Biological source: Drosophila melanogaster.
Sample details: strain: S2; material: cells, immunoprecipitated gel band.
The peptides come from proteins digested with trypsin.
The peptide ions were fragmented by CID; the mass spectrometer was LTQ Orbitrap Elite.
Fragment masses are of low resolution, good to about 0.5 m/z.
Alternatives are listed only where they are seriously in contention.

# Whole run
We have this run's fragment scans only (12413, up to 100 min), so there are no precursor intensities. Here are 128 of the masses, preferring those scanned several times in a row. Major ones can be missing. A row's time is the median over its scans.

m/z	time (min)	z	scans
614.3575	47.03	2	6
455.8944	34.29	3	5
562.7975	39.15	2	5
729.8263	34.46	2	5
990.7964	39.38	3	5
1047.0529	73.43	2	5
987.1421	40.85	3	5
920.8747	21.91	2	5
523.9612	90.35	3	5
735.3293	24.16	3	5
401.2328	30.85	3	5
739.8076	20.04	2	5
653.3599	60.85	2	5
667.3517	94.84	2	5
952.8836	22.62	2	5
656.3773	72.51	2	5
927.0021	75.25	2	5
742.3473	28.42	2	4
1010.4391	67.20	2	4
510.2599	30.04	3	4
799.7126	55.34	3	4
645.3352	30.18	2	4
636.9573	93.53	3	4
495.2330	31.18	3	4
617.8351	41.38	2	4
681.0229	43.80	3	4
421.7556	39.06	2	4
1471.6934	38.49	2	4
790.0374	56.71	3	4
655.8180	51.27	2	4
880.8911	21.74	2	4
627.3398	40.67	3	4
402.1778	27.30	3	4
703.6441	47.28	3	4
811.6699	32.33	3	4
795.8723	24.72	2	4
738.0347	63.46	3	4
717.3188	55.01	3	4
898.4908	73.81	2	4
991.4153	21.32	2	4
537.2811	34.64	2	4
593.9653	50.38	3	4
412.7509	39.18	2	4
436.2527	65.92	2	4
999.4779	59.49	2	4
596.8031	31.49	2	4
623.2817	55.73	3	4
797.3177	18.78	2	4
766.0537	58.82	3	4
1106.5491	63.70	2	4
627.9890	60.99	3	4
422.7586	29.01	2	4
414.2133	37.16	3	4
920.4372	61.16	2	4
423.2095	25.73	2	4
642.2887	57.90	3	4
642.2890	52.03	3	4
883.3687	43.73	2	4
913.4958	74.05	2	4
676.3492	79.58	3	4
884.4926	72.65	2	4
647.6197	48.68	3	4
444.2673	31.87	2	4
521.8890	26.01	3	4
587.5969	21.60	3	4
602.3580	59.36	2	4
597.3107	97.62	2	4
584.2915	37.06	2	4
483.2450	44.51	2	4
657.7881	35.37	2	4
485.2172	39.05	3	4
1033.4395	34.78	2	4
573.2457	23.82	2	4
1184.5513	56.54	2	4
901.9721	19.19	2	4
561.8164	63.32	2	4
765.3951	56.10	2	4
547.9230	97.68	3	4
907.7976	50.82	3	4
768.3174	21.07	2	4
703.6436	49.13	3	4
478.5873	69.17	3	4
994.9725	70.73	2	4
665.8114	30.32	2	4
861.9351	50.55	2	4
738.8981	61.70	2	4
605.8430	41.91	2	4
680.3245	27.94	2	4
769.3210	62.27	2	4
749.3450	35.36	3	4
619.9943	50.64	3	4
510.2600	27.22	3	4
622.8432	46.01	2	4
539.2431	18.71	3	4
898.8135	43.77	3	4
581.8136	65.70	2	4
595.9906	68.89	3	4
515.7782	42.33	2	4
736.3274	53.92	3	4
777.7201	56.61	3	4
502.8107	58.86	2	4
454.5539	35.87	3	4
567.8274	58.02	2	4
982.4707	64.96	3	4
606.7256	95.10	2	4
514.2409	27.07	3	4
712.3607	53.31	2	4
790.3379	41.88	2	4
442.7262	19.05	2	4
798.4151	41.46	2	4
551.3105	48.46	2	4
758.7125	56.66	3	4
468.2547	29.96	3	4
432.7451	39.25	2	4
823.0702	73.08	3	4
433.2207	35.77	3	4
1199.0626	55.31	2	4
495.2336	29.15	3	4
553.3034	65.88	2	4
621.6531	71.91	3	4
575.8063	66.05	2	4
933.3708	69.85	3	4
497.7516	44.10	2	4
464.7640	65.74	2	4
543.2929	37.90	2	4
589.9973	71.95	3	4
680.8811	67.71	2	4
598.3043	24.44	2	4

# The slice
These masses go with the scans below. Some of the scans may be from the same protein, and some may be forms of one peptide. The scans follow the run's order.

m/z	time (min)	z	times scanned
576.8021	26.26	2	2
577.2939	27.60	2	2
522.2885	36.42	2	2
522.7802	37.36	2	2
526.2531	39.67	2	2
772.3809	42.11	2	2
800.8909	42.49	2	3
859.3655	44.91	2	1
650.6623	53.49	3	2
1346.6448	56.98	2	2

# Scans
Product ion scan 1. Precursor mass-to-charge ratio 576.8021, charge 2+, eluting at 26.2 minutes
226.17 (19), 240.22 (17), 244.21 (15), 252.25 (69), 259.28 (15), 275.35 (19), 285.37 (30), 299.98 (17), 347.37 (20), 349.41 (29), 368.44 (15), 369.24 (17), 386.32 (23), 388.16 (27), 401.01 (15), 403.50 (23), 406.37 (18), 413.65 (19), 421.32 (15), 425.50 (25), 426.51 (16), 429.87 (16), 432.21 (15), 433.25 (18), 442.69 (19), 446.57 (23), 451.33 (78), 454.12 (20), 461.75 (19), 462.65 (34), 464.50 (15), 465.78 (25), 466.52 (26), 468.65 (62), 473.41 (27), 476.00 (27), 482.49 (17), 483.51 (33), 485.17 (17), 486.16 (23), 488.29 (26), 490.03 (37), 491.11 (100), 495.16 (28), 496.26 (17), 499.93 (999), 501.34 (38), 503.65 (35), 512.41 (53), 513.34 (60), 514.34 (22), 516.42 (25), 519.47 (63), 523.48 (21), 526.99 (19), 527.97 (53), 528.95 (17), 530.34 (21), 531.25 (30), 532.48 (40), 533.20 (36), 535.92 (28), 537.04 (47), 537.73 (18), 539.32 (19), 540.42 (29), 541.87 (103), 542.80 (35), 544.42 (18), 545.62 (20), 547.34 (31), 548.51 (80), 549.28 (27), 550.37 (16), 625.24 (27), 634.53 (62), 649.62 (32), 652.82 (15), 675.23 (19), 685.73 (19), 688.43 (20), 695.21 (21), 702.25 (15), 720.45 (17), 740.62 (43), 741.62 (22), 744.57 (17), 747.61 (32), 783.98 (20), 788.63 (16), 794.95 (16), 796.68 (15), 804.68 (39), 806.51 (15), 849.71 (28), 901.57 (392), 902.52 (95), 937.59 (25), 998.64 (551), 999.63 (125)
Labelled peaks:
634.53 y_6
747.61 y_7
901.57 y_9
998.64 y_10
499.93 y_10^2
548.51 y_11^2
252.25 b_3
349.41 b_4
519.47 b_6
516.42 y_5-NH3
491.11 y_10-H2O^2
501.34 b_6-H2O
902.52 y_9 M+1
999.63 y_10 M+1
Interpretation: GPPPGLTANSNK (prob. 99%)

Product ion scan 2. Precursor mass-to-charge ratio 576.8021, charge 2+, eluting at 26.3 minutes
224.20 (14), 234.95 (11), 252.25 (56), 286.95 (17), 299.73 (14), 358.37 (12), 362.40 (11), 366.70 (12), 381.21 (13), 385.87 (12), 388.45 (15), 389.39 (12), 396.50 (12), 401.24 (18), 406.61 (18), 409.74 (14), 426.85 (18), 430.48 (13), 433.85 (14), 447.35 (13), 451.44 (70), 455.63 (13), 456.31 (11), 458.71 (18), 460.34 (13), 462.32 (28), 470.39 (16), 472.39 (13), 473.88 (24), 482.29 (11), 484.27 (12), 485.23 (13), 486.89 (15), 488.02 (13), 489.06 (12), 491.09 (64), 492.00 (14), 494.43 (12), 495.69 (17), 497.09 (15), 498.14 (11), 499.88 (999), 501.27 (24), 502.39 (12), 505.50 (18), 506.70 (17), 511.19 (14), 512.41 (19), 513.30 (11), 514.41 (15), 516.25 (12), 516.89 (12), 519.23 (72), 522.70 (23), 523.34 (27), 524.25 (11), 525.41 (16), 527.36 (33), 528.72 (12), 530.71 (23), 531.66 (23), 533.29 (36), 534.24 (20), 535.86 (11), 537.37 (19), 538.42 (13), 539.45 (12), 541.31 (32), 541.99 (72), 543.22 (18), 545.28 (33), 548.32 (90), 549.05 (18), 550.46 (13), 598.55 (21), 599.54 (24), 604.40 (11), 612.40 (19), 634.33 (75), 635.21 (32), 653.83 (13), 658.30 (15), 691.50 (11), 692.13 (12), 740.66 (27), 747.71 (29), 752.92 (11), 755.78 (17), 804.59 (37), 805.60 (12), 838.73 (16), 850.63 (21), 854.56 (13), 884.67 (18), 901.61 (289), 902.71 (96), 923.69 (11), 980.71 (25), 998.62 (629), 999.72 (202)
Same precursor as scan 1 and at about the same time. Recurring here: that scan's b_3, b_6, y_6, y_9, y_10, y_10^2 and y_11^2.
Labelled peaks:
462.32 y_4
533.29 y_5
634.33 y_6
804.59 y_8
901.61 y_9
451.44 y_9^2
998.62 y_10
499.88 y_10^2
548.32 y_11^2
252.25 b_3
519.23 b_6
980.71 y_10-H2O
501.27 b_6-H2O
635.21 y_6 M+1
805.60 y_8 M+1
902.71 y_9 M+1
999.72 y_10 M+1
Interpretation: GPPPGLTANSNK (prob. 99%)

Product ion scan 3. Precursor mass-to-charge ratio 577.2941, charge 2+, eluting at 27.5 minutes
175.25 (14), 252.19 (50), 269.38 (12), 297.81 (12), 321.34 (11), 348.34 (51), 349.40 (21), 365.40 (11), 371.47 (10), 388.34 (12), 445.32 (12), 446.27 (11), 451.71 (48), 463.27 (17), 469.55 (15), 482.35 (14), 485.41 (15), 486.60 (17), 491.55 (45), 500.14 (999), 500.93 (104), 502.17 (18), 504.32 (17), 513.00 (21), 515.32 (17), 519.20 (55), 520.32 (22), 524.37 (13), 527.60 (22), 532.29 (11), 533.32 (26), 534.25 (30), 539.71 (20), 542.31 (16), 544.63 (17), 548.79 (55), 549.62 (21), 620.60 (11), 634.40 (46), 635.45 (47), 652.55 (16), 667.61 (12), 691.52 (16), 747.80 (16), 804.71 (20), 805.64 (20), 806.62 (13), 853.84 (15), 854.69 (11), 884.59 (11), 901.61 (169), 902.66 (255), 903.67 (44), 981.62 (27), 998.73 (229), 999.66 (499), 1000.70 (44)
Labelled peaks:
348.34 y_3
534.25 y_5
635.45 y_6
902.66 y_9
999.66 y_10
500.14 y_10^2
252.19 b_3
981.62 y_10-H2O
903.67 y_9 M+1
1000.70 y_10 M+1
Interpretation: GPPPGLTAN[Deamidated]SNK (prob. 95%)

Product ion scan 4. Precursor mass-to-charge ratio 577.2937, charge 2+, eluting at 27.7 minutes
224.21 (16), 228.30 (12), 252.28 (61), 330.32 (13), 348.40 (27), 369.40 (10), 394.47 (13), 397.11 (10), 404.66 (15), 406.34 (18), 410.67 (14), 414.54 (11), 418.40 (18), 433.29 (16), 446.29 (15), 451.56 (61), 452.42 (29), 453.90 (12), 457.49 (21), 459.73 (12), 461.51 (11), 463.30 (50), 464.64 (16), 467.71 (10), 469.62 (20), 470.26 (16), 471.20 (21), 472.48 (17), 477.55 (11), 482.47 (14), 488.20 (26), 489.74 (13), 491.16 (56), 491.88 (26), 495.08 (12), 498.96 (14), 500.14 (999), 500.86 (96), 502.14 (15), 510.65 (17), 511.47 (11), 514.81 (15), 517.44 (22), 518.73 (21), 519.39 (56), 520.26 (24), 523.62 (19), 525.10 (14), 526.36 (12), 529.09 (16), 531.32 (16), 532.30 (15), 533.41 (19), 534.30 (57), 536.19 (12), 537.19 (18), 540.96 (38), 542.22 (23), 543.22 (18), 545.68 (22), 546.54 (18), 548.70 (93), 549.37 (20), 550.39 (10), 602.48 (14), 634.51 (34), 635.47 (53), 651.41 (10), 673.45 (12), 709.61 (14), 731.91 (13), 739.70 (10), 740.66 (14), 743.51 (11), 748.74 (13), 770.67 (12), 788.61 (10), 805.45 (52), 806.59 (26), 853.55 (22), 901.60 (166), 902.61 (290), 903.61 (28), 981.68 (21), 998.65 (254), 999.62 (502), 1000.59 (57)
The same precursor as scan 3 and at about the same time. Shared peaks include that scan's b_3, y_3, y_5, y_6, y_9, y_10 and y_10^2.
Labelled peaks:
348.40 y_3
463.30 y_4
534.30 y_5
635.47 y_6
805.45 y_8
902.61 y_9
999.62 y_10
500.14 y_10^2
548.70 y_11^2
252.28 b_3
519.39 b_6
517.44 y_5-NH3
981.68 y_10-H2O
520.26 b_6 M+1
903.61 y_9 M+1
1000.59 y_10 M+1
Interpretation: GPPPGLTAN[Deamidated]SNK (prob. 95%)

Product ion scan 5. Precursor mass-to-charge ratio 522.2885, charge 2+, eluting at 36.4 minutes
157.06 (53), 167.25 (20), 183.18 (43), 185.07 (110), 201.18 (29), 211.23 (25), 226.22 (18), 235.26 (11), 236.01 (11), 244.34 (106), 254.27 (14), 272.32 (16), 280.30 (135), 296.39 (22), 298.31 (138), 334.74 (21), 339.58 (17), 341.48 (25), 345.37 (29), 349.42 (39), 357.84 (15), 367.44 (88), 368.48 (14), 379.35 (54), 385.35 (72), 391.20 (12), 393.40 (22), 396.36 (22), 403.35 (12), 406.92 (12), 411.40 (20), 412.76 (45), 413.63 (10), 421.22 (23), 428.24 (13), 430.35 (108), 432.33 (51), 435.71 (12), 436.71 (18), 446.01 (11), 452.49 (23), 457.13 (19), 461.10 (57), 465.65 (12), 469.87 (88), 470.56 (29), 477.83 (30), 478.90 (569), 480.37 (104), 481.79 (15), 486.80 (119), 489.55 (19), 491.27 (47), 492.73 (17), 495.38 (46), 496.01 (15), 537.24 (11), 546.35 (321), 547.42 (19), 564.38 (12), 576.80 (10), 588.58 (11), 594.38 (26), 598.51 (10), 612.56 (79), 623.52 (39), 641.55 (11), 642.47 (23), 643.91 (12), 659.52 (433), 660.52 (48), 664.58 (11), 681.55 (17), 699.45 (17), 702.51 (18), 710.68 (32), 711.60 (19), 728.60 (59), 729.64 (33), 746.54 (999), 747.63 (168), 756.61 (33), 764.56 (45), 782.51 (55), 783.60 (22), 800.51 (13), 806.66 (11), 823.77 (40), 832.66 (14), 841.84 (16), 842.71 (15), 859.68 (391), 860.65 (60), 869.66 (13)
Labelled peaks:
244.34 y_2
345.37 y_3
432.33 y_4
546.35 y_5
659.52 y_6
746.54 y_7
859.68 y_8
430.35 y_8^2
478.90 y_9^2
185.07 b_2
298.31 b_3
385.35 b_4
612.56 b_6
642.47 y_6-NH3
728.60 y_7-H2O
469.87 y_9-H2O^2
167.25 b_2-H2O
280.30 b_3-H2O
367.44 b_4-H2O
480.37 b_5-H2O
594.38 b_6-H2O
782.51 b_8-H2O
368.48 b_4-H2O M+1
547.42 y_5 M+1
660.52 y_6 M+1
729.64 y_7-H2O M+1
747.63 y_7 M+1
860.65 y_8 M+1
Interpretation: SPLSINSTPK (prob. 99%)

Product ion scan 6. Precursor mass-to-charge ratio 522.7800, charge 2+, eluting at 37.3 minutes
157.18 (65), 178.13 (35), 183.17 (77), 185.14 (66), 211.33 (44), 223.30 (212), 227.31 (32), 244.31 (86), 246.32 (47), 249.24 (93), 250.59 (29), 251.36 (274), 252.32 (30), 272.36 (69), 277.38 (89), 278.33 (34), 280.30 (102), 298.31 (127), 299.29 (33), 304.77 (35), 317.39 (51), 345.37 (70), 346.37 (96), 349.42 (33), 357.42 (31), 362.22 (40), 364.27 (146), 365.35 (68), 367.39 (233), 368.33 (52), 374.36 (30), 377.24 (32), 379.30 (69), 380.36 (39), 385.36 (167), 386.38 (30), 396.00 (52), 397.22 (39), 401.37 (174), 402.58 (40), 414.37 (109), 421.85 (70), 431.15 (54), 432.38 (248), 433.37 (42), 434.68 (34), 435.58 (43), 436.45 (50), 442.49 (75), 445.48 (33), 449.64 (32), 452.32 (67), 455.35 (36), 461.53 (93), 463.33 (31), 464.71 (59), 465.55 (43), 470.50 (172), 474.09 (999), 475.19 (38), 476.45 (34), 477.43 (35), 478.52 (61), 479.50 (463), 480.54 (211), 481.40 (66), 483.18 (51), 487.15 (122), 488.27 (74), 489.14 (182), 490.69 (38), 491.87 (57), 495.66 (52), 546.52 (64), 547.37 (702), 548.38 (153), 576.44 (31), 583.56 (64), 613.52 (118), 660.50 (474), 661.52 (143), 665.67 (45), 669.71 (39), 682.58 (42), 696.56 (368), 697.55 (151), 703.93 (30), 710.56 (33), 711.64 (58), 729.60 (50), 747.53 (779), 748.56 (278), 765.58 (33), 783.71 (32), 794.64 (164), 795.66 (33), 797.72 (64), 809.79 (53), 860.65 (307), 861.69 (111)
Relative to scan 5, this peptide measures about 0.98 Da heavier. Shared peaks include that scan's b_2, b_3, b_4, y_2, y_3 and y_4.
Labelled peaks:
244.31 y_2
345.37 y_3
432.38 y_4
547.37 y_5
660.50 y_6
747.53 y_7
860.65 y_8
479.50 y_9^2
185.14 b_2
298.31 b_3
385.36 b_4
613.52 b_6
227.31 y_2-NH3
414.37 y_4-H2O
280.30 b_3-H2O
367.39 b_4-H2O
157.18 a_2
357.42 a_4
470.50 y_9-H2O^2 or a_5
368.33 b_4-H2O M+1
386.38 b_4 M+1
433.37 y_4 M+1
548.38 y_5 M+1
661.52 y_6 M+1
748.56 y_7 M+1
861.69 y_8 M+1
Interpretation: SPLSIN[Deamidated]STPK (prob. 99%)

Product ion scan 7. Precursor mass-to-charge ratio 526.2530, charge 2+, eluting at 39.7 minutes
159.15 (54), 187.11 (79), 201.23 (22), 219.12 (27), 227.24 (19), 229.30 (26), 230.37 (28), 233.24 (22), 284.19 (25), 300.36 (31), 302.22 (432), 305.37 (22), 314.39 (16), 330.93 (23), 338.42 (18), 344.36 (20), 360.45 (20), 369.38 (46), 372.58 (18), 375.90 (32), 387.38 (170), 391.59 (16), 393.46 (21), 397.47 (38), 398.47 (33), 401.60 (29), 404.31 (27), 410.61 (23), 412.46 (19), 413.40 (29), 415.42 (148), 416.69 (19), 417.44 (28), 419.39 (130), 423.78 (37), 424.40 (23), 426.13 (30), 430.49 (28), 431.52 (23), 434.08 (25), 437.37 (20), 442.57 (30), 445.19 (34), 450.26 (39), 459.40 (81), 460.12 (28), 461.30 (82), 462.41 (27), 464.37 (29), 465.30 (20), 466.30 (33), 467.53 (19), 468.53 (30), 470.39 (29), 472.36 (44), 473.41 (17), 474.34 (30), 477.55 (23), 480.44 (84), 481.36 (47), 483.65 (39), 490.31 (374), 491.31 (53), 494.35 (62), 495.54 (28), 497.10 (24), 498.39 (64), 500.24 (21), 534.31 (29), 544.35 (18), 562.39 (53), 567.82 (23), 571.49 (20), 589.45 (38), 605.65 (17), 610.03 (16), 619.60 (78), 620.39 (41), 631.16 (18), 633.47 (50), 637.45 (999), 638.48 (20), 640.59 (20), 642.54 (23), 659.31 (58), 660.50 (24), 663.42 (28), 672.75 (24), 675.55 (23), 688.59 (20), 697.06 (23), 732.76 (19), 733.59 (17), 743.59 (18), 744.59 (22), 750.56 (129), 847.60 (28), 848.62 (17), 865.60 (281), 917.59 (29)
Labelled peaks:
305.37 y_3
419.39 y_4
490.31 y_5
637.45 y_6
750.56 y_7
865.60 y_8
302.22 b_3
415.42 b_4
562.39 b_5
633.47 b_6
472.36 y_5-H2O
847.60 y_8-H2O
284.19 b_3-H2O
159.15 a_2
387.38 a_4
491.31 y_5 M+1
638.48 y_6 M+1
848.62 y_8-H2O M+1
Interpretation: DADIFANTGK (prob. 99%)

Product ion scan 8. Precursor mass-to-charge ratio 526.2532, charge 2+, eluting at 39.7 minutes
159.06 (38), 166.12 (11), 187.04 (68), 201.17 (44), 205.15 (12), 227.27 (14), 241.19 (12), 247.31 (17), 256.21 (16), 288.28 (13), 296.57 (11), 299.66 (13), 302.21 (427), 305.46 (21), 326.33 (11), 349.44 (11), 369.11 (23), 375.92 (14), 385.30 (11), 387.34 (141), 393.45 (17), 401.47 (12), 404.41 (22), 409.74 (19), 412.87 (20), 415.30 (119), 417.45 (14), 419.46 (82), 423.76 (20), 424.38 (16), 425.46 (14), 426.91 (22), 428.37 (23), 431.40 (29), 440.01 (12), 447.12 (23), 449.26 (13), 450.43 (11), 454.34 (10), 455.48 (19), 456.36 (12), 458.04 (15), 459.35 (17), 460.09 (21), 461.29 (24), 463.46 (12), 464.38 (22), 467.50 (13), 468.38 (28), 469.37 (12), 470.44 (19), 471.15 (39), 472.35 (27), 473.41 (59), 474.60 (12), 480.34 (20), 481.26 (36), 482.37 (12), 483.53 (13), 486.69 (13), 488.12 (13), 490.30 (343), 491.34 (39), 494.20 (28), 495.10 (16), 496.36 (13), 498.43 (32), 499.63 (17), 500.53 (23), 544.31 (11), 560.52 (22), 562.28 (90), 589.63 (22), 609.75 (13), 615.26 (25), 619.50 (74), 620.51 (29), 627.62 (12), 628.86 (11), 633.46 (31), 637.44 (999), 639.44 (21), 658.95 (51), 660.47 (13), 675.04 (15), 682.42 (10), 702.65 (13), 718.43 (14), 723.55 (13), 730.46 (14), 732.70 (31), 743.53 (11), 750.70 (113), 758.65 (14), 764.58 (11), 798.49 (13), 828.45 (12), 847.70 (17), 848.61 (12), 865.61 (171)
The same precursor as scan 7 and at about the same time. The peaks in common include scan 7's b_5, b_6, y_3, y_4, y_5, y_6, y_7 and y_8.
Labelled peaks:
305.46 y_3
419.46 y_4
490.30 y_5
637.44 y_6
750.70 y_7
865.61 y_8
302.21 b_3
415.30 b_4
562.28 b_5
633.46 b_6
473.41 y_5-NH3
619.50 y_6-H2O
615.26 b_6-H2O
159.06 a_2
387.34 a_4
474.60 y_5-NH3 M+1
491.34 y_5 M+1
Interpretation: DADIFANTGK (prob. 99%)

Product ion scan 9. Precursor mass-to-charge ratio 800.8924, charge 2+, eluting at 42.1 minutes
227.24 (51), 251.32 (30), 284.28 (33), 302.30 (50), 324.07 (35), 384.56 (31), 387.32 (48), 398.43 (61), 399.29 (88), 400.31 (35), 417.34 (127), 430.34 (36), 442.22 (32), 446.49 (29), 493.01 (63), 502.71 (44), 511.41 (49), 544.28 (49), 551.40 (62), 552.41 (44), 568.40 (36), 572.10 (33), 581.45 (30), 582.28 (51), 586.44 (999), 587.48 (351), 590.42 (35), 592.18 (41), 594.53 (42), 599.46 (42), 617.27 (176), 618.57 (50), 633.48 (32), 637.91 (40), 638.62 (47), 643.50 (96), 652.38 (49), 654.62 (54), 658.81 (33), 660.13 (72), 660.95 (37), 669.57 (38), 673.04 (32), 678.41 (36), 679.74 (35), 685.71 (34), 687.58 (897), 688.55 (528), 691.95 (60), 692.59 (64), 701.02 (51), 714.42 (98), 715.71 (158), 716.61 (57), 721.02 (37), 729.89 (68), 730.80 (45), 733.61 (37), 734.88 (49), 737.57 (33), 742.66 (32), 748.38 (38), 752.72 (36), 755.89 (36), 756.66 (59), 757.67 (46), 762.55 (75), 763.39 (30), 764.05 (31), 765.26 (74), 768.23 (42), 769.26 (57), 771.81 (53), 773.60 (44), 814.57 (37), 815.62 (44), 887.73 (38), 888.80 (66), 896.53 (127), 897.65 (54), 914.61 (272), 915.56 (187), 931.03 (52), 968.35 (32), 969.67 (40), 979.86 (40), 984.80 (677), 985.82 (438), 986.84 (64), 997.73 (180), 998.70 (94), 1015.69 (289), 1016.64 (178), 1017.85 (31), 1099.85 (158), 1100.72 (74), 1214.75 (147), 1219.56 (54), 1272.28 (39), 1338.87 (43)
Labelled peaks:
586.44 y_6
687.58 y_7
887.73 y_9
984.80 y_10
1099.85 y_11
1214.75 y_12
387.32 b_3
617.27 b_5
714.42 b_6
914.61 b_8
1015.69 b_9
669.57 y_7-H2O
599.46 b_5-H2O
896.53 b_8-H2O
997.73 b_9-H2O
587.48 y_6 M+1
688.55 y_7 M+1
897.65 b_8-H2O M+1
915.56 b_8 M+1
985.82 y_10 M+1
998.70 b_9-H2O M+1
1016.64 b_9 M+1
1100.72 y_11 M+1
Interpretation: SIE[Carbamidomethyl]DDPSITPGSVAR (prob. 70%) / [Carbamidomethyl]-SIEDDPSITPGSVAR (prob. 15%)

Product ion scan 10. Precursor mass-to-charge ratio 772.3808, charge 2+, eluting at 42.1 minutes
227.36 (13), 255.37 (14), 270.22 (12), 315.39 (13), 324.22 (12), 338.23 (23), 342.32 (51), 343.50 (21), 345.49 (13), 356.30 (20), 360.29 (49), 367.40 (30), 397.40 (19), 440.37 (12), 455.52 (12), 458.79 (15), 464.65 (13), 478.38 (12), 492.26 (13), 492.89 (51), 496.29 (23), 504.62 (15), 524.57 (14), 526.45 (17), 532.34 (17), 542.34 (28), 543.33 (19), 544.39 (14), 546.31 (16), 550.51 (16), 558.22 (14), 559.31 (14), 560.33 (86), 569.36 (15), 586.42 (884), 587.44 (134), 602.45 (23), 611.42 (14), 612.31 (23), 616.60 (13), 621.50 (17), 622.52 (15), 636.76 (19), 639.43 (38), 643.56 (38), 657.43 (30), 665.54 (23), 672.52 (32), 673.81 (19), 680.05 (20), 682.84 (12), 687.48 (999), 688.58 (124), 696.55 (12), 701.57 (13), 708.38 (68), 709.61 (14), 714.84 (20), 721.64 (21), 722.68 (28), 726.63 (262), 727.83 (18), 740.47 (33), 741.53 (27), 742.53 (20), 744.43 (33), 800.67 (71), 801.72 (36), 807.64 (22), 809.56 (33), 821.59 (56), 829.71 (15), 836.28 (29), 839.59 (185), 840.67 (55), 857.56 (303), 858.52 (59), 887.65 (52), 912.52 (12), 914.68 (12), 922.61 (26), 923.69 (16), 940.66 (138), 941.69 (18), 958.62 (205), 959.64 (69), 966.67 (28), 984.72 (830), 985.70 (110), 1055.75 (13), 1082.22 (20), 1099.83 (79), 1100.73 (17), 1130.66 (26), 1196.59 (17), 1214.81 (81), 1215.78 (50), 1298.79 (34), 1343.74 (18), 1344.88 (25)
Labelled peaks:
586.42 y_6
687.48 y_7
800.67 y_8
887.65 y_9
984.72 y_10
492.89 y_10^2
1099.83 y_11
1214.81 y_12
672.52 y_13^2
560.33 b_5
657.43 b_6
744.43 b_7
857.56 b_8
958.62 b_9
1298.79 b_13
966.67 y_10-H2O
542.34 b_5-H2O
639.43 b_6-H2O
839.59 b_8-H2O
940.66 b_9-H2O
587.44 y_6 M+1
688.58 y_7 M+1
801.72 y_8 M+1
840.67 b_8-H2O M+1
858.52 b_8 M+1
941.69 b_9-H2O M+1
959.64 b_9 M+1
985.70 y_10 M+1
1100.73 y_11 M+1
1215.78 y_12 M+1
Interpretation: SIEDDPSITPGSVAR (prob. 99%)

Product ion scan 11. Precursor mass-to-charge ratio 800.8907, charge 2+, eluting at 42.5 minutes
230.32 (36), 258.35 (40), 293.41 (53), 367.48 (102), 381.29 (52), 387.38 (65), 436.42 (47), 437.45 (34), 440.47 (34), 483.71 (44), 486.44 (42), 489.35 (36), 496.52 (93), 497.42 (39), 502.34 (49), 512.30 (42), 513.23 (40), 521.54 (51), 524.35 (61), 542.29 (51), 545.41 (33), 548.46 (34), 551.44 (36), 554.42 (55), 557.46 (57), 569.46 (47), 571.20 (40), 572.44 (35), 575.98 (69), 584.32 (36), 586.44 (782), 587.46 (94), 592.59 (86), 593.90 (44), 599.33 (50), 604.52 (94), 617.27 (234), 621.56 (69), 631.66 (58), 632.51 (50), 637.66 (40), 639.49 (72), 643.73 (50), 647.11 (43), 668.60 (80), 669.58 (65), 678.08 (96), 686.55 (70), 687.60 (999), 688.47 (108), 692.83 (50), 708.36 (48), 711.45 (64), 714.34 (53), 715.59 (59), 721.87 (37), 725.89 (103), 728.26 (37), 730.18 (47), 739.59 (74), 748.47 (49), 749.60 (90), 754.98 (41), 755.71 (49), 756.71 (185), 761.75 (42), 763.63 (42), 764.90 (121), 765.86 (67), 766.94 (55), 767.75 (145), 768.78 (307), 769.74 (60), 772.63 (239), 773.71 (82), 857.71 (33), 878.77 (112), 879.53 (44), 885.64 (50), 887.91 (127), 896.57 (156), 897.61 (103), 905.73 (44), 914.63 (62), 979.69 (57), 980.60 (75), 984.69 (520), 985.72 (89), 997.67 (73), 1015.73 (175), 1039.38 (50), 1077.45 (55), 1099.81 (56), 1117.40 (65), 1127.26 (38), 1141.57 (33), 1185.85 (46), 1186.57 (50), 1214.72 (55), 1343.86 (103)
Compared with scan 10, the neutral mass is about 57.02 Da heavier. The peaks in common include scan 10's y_6, y_7, y_9, y_10, y_11 and y_12. Shifted by that mass: that scan's b_5 to 617.27, b_6 to 714.34, b_8 to 914.63, b_9 to 1015.73.
Labelled peaks:
489.35 y_5
586.44 y_6
687.60 y_7
887.91 y_9
984.69 y_10
1099.81 y_11
1214.72 y_12
1343.86 y_13
258.35 b_2
387.38 b_3
502.34 b_4
617.27 b_5
714.34 b_6
914.63 b_8
1015.73 b_9
569.46 y_6-NH3
896.57 b_8-H2O
997.67 b_9-H2O
230.32 a_2
686.55 a_6
587.46 y_6 M+1
688.47 y_7 M+1
897.61 b_8-H2O M+1
985.72 y_10 M+1
Interpretation: [Carbamidomethyl]-SIEDDPSITPGSVAR (prob. 60%) / SIE[Carbamidomethyl]DDPSITPGSVAR (prob. 10%)

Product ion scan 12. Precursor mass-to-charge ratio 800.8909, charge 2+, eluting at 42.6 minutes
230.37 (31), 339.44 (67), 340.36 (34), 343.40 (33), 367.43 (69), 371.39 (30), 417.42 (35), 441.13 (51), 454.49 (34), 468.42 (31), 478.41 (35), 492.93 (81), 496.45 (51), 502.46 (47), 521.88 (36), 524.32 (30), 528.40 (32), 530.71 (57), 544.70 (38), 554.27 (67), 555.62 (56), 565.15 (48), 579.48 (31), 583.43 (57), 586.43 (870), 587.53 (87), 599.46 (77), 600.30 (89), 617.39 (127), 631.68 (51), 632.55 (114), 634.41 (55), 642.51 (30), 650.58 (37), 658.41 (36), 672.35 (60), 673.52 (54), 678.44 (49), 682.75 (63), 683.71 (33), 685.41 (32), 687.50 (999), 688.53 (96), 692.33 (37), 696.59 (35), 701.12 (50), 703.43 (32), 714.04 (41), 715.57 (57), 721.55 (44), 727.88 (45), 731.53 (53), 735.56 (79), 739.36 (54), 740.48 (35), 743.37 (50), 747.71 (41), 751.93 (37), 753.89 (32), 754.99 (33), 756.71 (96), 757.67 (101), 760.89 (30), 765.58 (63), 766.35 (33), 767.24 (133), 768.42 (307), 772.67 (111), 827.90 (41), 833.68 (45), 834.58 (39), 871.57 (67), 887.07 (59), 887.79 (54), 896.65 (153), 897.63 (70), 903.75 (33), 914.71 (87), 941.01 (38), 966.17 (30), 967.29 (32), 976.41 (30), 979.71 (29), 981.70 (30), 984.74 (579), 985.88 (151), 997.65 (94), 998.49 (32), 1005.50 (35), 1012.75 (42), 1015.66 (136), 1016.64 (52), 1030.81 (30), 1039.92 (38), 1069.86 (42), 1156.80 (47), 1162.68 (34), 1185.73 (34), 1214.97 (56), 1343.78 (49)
Labelled peaks:
586.43 y_6
687.50 y_7
984.74 y_10
492.93 y_10^2
1343.78 y_13
502.46 b_4
617.39 b_5
914.71 b_8
1015.66 b_9
896.65 b_8-H2O
997.65 b_9-H2O
230.37 a_2
587.53 y_6 M+1
688.53 y_7 M+1
897.63 b_8-H2O M+1
985.88 y_10 M+1
998.49 b_9-H2O M+1
1016.64 b_9 M+1
Interpretation: [Carbamidomethyl]-SIEDDPSITPGSVAR (prob. 50%) / SIE[Carbamidomethyl]DDPSITPGSVAR (prob. 10%) / SIEDD[Carbamidomethyl]PSITPGSVAR (prob. 5%)

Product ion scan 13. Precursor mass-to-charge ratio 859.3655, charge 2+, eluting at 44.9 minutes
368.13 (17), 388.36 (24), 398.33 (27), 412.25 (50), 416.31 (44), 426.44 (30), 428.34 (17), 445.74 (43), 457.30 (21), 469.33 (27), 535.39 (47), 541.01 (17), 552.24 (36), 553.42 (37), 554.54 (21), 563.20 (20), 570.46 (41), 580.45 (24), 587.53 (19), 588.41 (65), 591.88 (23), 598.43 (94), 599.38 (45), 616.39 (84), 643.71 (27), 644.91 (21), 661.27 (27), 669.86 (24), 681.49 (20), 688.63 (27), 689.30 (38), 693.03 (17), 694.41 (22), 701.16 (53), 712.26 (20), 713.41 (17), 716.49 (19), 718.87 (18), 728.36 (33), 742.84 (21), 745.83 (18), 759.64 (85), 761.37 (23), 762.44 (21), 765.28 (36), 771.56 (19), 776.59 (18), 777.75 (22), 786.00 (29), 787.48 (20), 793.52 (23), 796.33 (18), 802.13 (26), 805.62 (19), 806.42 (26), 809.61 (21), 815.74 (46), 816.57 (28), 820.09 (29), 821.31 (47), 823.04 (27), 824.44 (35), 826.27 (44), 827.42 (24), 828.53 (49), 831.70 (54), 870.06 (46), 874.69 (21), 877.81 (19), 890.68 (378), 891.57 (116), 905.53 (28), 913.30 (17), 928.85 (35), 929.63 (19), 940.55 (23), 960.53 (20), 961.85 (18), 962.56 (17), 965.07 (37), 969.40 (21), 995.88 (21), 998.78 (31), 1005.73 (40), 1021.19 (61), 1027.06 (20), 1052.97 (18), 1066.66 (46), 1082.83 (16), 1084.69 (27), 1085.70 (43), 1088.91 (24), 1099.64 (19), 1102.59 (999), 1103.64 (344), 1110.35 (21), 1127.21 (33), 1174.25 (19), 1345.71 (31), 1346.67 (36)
Labelled peaks:
793.52 y_7
890.68 y_8
1102.59 y_10
1345.71 y_12
759.64 y_14^2
616.39 b_6
828.53 b_8
1099.64 b_11
1084.69 y_10-H2O
412.25 b_5-H2O
598.43 b_6-H2O
588.41 a_6
599.38 b_6-H2O M+1
891.57 y_8 M+1
1103.64 y_10 M+1
Interpretation: SIGDGWPDPSSDNENK (prob. 99%)

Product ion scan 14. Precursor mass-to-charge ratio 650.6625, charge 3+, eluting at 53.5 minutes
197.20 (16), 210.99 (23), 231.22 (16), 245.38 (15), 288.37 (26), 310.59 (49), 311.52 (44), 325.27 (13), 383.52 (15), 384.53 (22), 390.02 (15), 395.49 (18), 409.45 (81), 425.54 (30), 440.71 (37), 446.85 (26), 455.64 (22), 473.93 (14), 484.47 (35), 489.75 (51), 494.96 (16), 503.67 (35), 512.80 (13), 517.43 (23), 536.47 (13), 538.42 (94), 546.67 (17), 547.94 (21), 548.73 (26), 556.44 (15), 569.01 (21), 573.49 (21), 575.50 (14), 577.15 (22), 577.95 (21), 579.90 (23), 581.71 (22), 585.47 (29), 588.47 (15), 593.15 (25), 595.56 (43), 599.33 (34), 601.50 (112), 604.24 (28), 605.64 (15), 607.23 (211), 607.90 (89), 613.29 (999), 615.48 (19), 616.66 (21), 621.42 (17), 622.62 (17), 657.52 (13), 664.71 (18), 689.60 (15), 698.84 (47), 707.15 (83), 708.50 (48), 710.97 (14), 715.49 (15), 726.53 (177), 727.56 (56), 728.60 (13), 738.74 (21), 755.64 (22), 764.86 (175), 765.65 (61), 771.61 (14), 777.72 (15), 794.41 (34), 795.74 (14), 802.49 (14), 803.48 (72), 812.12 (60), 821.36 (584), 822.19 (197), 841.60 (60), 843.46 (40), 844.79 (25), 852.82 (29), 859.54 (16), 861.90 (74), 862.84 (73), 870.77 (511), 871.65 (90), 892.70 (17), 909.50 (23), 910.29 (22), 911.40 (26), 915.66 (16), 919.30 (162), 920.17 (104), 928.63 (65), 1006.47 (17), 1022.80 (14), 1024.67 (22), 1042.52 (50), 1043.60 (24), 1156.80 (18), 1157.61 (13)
Labelled peaks:
409.45 y_3
726.53 y_6
841.60 y_7
928.63 y_8
1042.52 y_9
821.36 y_14^2
870.77 y_15^2
919.30 y_16^2
708.50 y_6-H2O
607.23 y_16-H2O^3
538.42 y_4 or b_5
613.29 b_11^2 or y_16^3
707.15 y_12^2 or b_13^2
727.56 y_6 M+1
1043.60 y_9 M+1
Interpretation: LPVLDKEINSDSTEFSR (prob. 99%)

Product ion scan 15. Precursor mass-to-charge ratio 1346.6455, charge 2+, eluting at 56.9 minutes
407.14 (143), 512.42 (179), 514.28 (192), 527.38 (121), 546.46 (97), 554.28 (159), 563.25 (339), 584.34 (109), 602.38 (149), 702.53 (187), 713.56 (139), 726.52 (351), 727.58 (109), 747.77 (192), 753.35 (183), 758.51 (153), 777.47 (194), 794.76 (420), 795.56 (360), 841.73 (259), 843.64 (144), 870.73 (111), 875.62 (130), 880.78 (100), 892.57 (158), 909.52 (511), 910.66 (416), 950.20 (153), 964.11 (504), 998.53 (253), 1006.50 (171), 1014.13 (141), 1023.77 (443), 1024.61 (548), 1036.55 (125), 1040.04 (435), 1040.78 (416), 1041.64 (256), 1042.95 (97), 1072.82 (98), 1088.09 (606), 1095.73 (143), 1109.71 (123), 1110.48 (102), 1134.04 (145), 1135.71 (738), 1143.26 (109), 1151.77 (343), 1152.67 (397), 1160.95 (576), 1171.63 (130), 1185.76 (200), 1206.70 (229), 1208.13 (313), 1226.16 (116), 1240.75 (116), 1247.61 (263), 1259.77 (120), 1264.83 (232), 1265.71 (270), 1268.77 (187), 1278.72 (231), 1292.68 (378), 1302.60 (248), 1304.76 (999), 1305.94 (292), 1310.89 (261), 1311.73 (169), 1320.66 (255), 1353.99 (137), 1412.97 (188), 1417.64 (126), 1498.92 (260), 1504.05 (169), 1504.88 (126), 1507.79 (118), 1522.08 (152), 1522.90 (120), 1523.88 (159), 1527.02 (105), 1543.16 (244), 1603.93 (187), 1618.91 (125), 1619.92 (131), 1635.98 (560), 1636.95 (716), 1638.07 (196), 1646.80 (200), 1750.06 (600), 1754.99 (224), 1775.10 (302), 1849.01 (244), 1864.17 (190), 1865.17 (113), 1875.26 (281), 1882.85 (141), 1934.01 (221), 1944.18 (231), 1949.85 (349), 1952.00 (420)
Labelled peaks:
794.76 y_7
909.52 y_8
1023.77 y_9
1151.77 y_10
1264.83 y_11
1522.08 y_14
1635.98 y_15
1949.85 y_18
1171.63 b_11
777.47 y_7-NH3
892.57 y_8-NH3
1618.91 y_15-NH3
726.52 b_7-NH3
1040.78 b_10-NH3
1240.75 b_12-H2O
1353.99 b_13-H2O
1523.88 b_15-H2O
727.58 b_7-NH3 M+1
1041.64 b_10-NH3 M+1
1522.90 y_14 M+1
1619.92 y_15-NH3 M+1
Interpretation: QNLTANTSNINSLGLQNDSTWSTGR (prob. 90%)

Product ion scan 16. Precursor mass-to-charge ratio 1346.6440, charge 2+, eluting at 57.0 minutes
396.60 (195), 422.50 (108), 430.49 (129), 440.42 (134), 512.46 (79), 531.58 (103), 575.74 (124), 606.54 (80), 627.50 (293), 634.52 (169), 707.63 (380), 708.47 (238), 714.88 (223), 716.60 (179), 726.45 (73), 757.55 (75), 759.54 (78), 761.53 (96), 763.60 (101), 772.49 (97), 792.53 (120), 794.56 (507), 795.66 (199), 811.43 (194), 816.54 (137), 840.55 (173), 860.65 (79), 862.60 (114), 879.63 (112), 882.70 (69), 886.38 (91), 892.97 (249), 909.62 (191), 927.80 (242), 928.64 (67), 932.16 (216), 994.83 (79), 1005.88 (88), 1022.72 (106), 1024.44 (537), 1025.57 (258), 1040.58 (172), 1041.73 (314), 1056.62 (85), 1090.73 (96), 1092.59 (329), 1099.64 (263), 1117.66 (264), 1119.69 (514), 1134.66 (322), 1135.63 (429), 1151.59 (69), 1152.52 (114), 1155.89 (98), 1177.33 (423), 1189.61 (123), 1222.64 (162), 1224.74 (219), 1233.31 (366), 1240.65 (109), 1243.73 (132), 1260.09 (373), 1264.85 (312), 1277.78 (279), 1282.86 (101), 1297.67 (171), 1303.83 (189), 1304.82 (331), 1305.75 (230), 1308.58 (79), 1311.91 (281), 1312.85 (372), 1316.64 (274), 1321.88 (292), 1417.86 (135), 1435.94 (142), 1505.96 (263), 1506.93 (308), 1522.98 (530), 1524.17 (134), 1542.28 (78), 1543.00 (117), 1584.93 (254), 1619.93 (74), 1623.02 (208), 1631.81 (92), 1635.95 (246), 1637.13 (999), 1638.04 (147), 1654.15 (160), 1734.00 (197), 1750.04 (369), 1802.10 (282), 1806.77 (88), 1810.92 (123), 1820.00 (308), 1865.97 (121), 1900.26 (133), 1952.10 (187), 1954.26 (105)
The same precursor as scan 15 and at about the same time. The peaks in common include scan 15's y_7, y_8, y_10, y_11 and y_15.
Labelled peaks:
606.54 y_5
707.63 y_6
794.56 y_7
909.62 y_8
1151.59 y_10
1264.85 y_11
1321.88 y_12
761.53 y_14^2
1635.95 y_15
932.16 y_17^2
1282.86 y_24^2
1542.28 b_15
1134.66 y_10-NH3
1303.83 y_12-H2O
1417.86 y_13-NH3
440.42 b_4-NH3
726.45 b_7-NH3
927.80 b_9-NH3
1040.58 b_10-NH3
1240.65 b_12-H2O
795.66 y_7 M+1
928.64 b_9-NH3 M+1
Interpretation: QNLTANTSNINSLGLQNDSTWSTGR (prob. 99%)

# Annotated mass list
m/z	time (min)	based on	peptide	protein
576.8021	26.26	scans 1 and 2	GPPPGLTANSNK	gw
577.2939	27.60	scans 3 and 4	GPPPGLTAN[Deamidated]SNK	gw
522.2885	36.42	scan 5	SPLSINSTPK	gw
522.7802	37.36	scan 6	SPLSIN[Deamidated]STPK	gw
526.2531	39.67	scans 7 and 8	DADIFANTGK	gw
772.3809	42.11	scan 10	SIEDDPSITPGSVAR	gw
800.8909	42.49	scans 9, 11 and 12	SIE[Carbamidomethyl]DDPSITPGSVAR (site uncertain)	gw
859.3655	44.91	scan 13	SIGDGWPDPSSDNENK	gw
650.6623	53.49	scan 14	LPVLDKEINSDSTEFSR	gw
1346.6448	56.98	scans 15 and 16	QNLTANTSNINSLGLQNDSTWSTGR	gw

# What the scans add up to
- Scans 1, 2, 3, 4, 5, 6, 7, 8, 9, 10, 13, 14, 15 and 16: 7 peptides of Protein Gawky (gw, Q8SY33). These scans cover residues 877-893, 900-940, 974-1008 and 1062-1073 of its 1384 residues. Scans 11 and 12 may belong here too.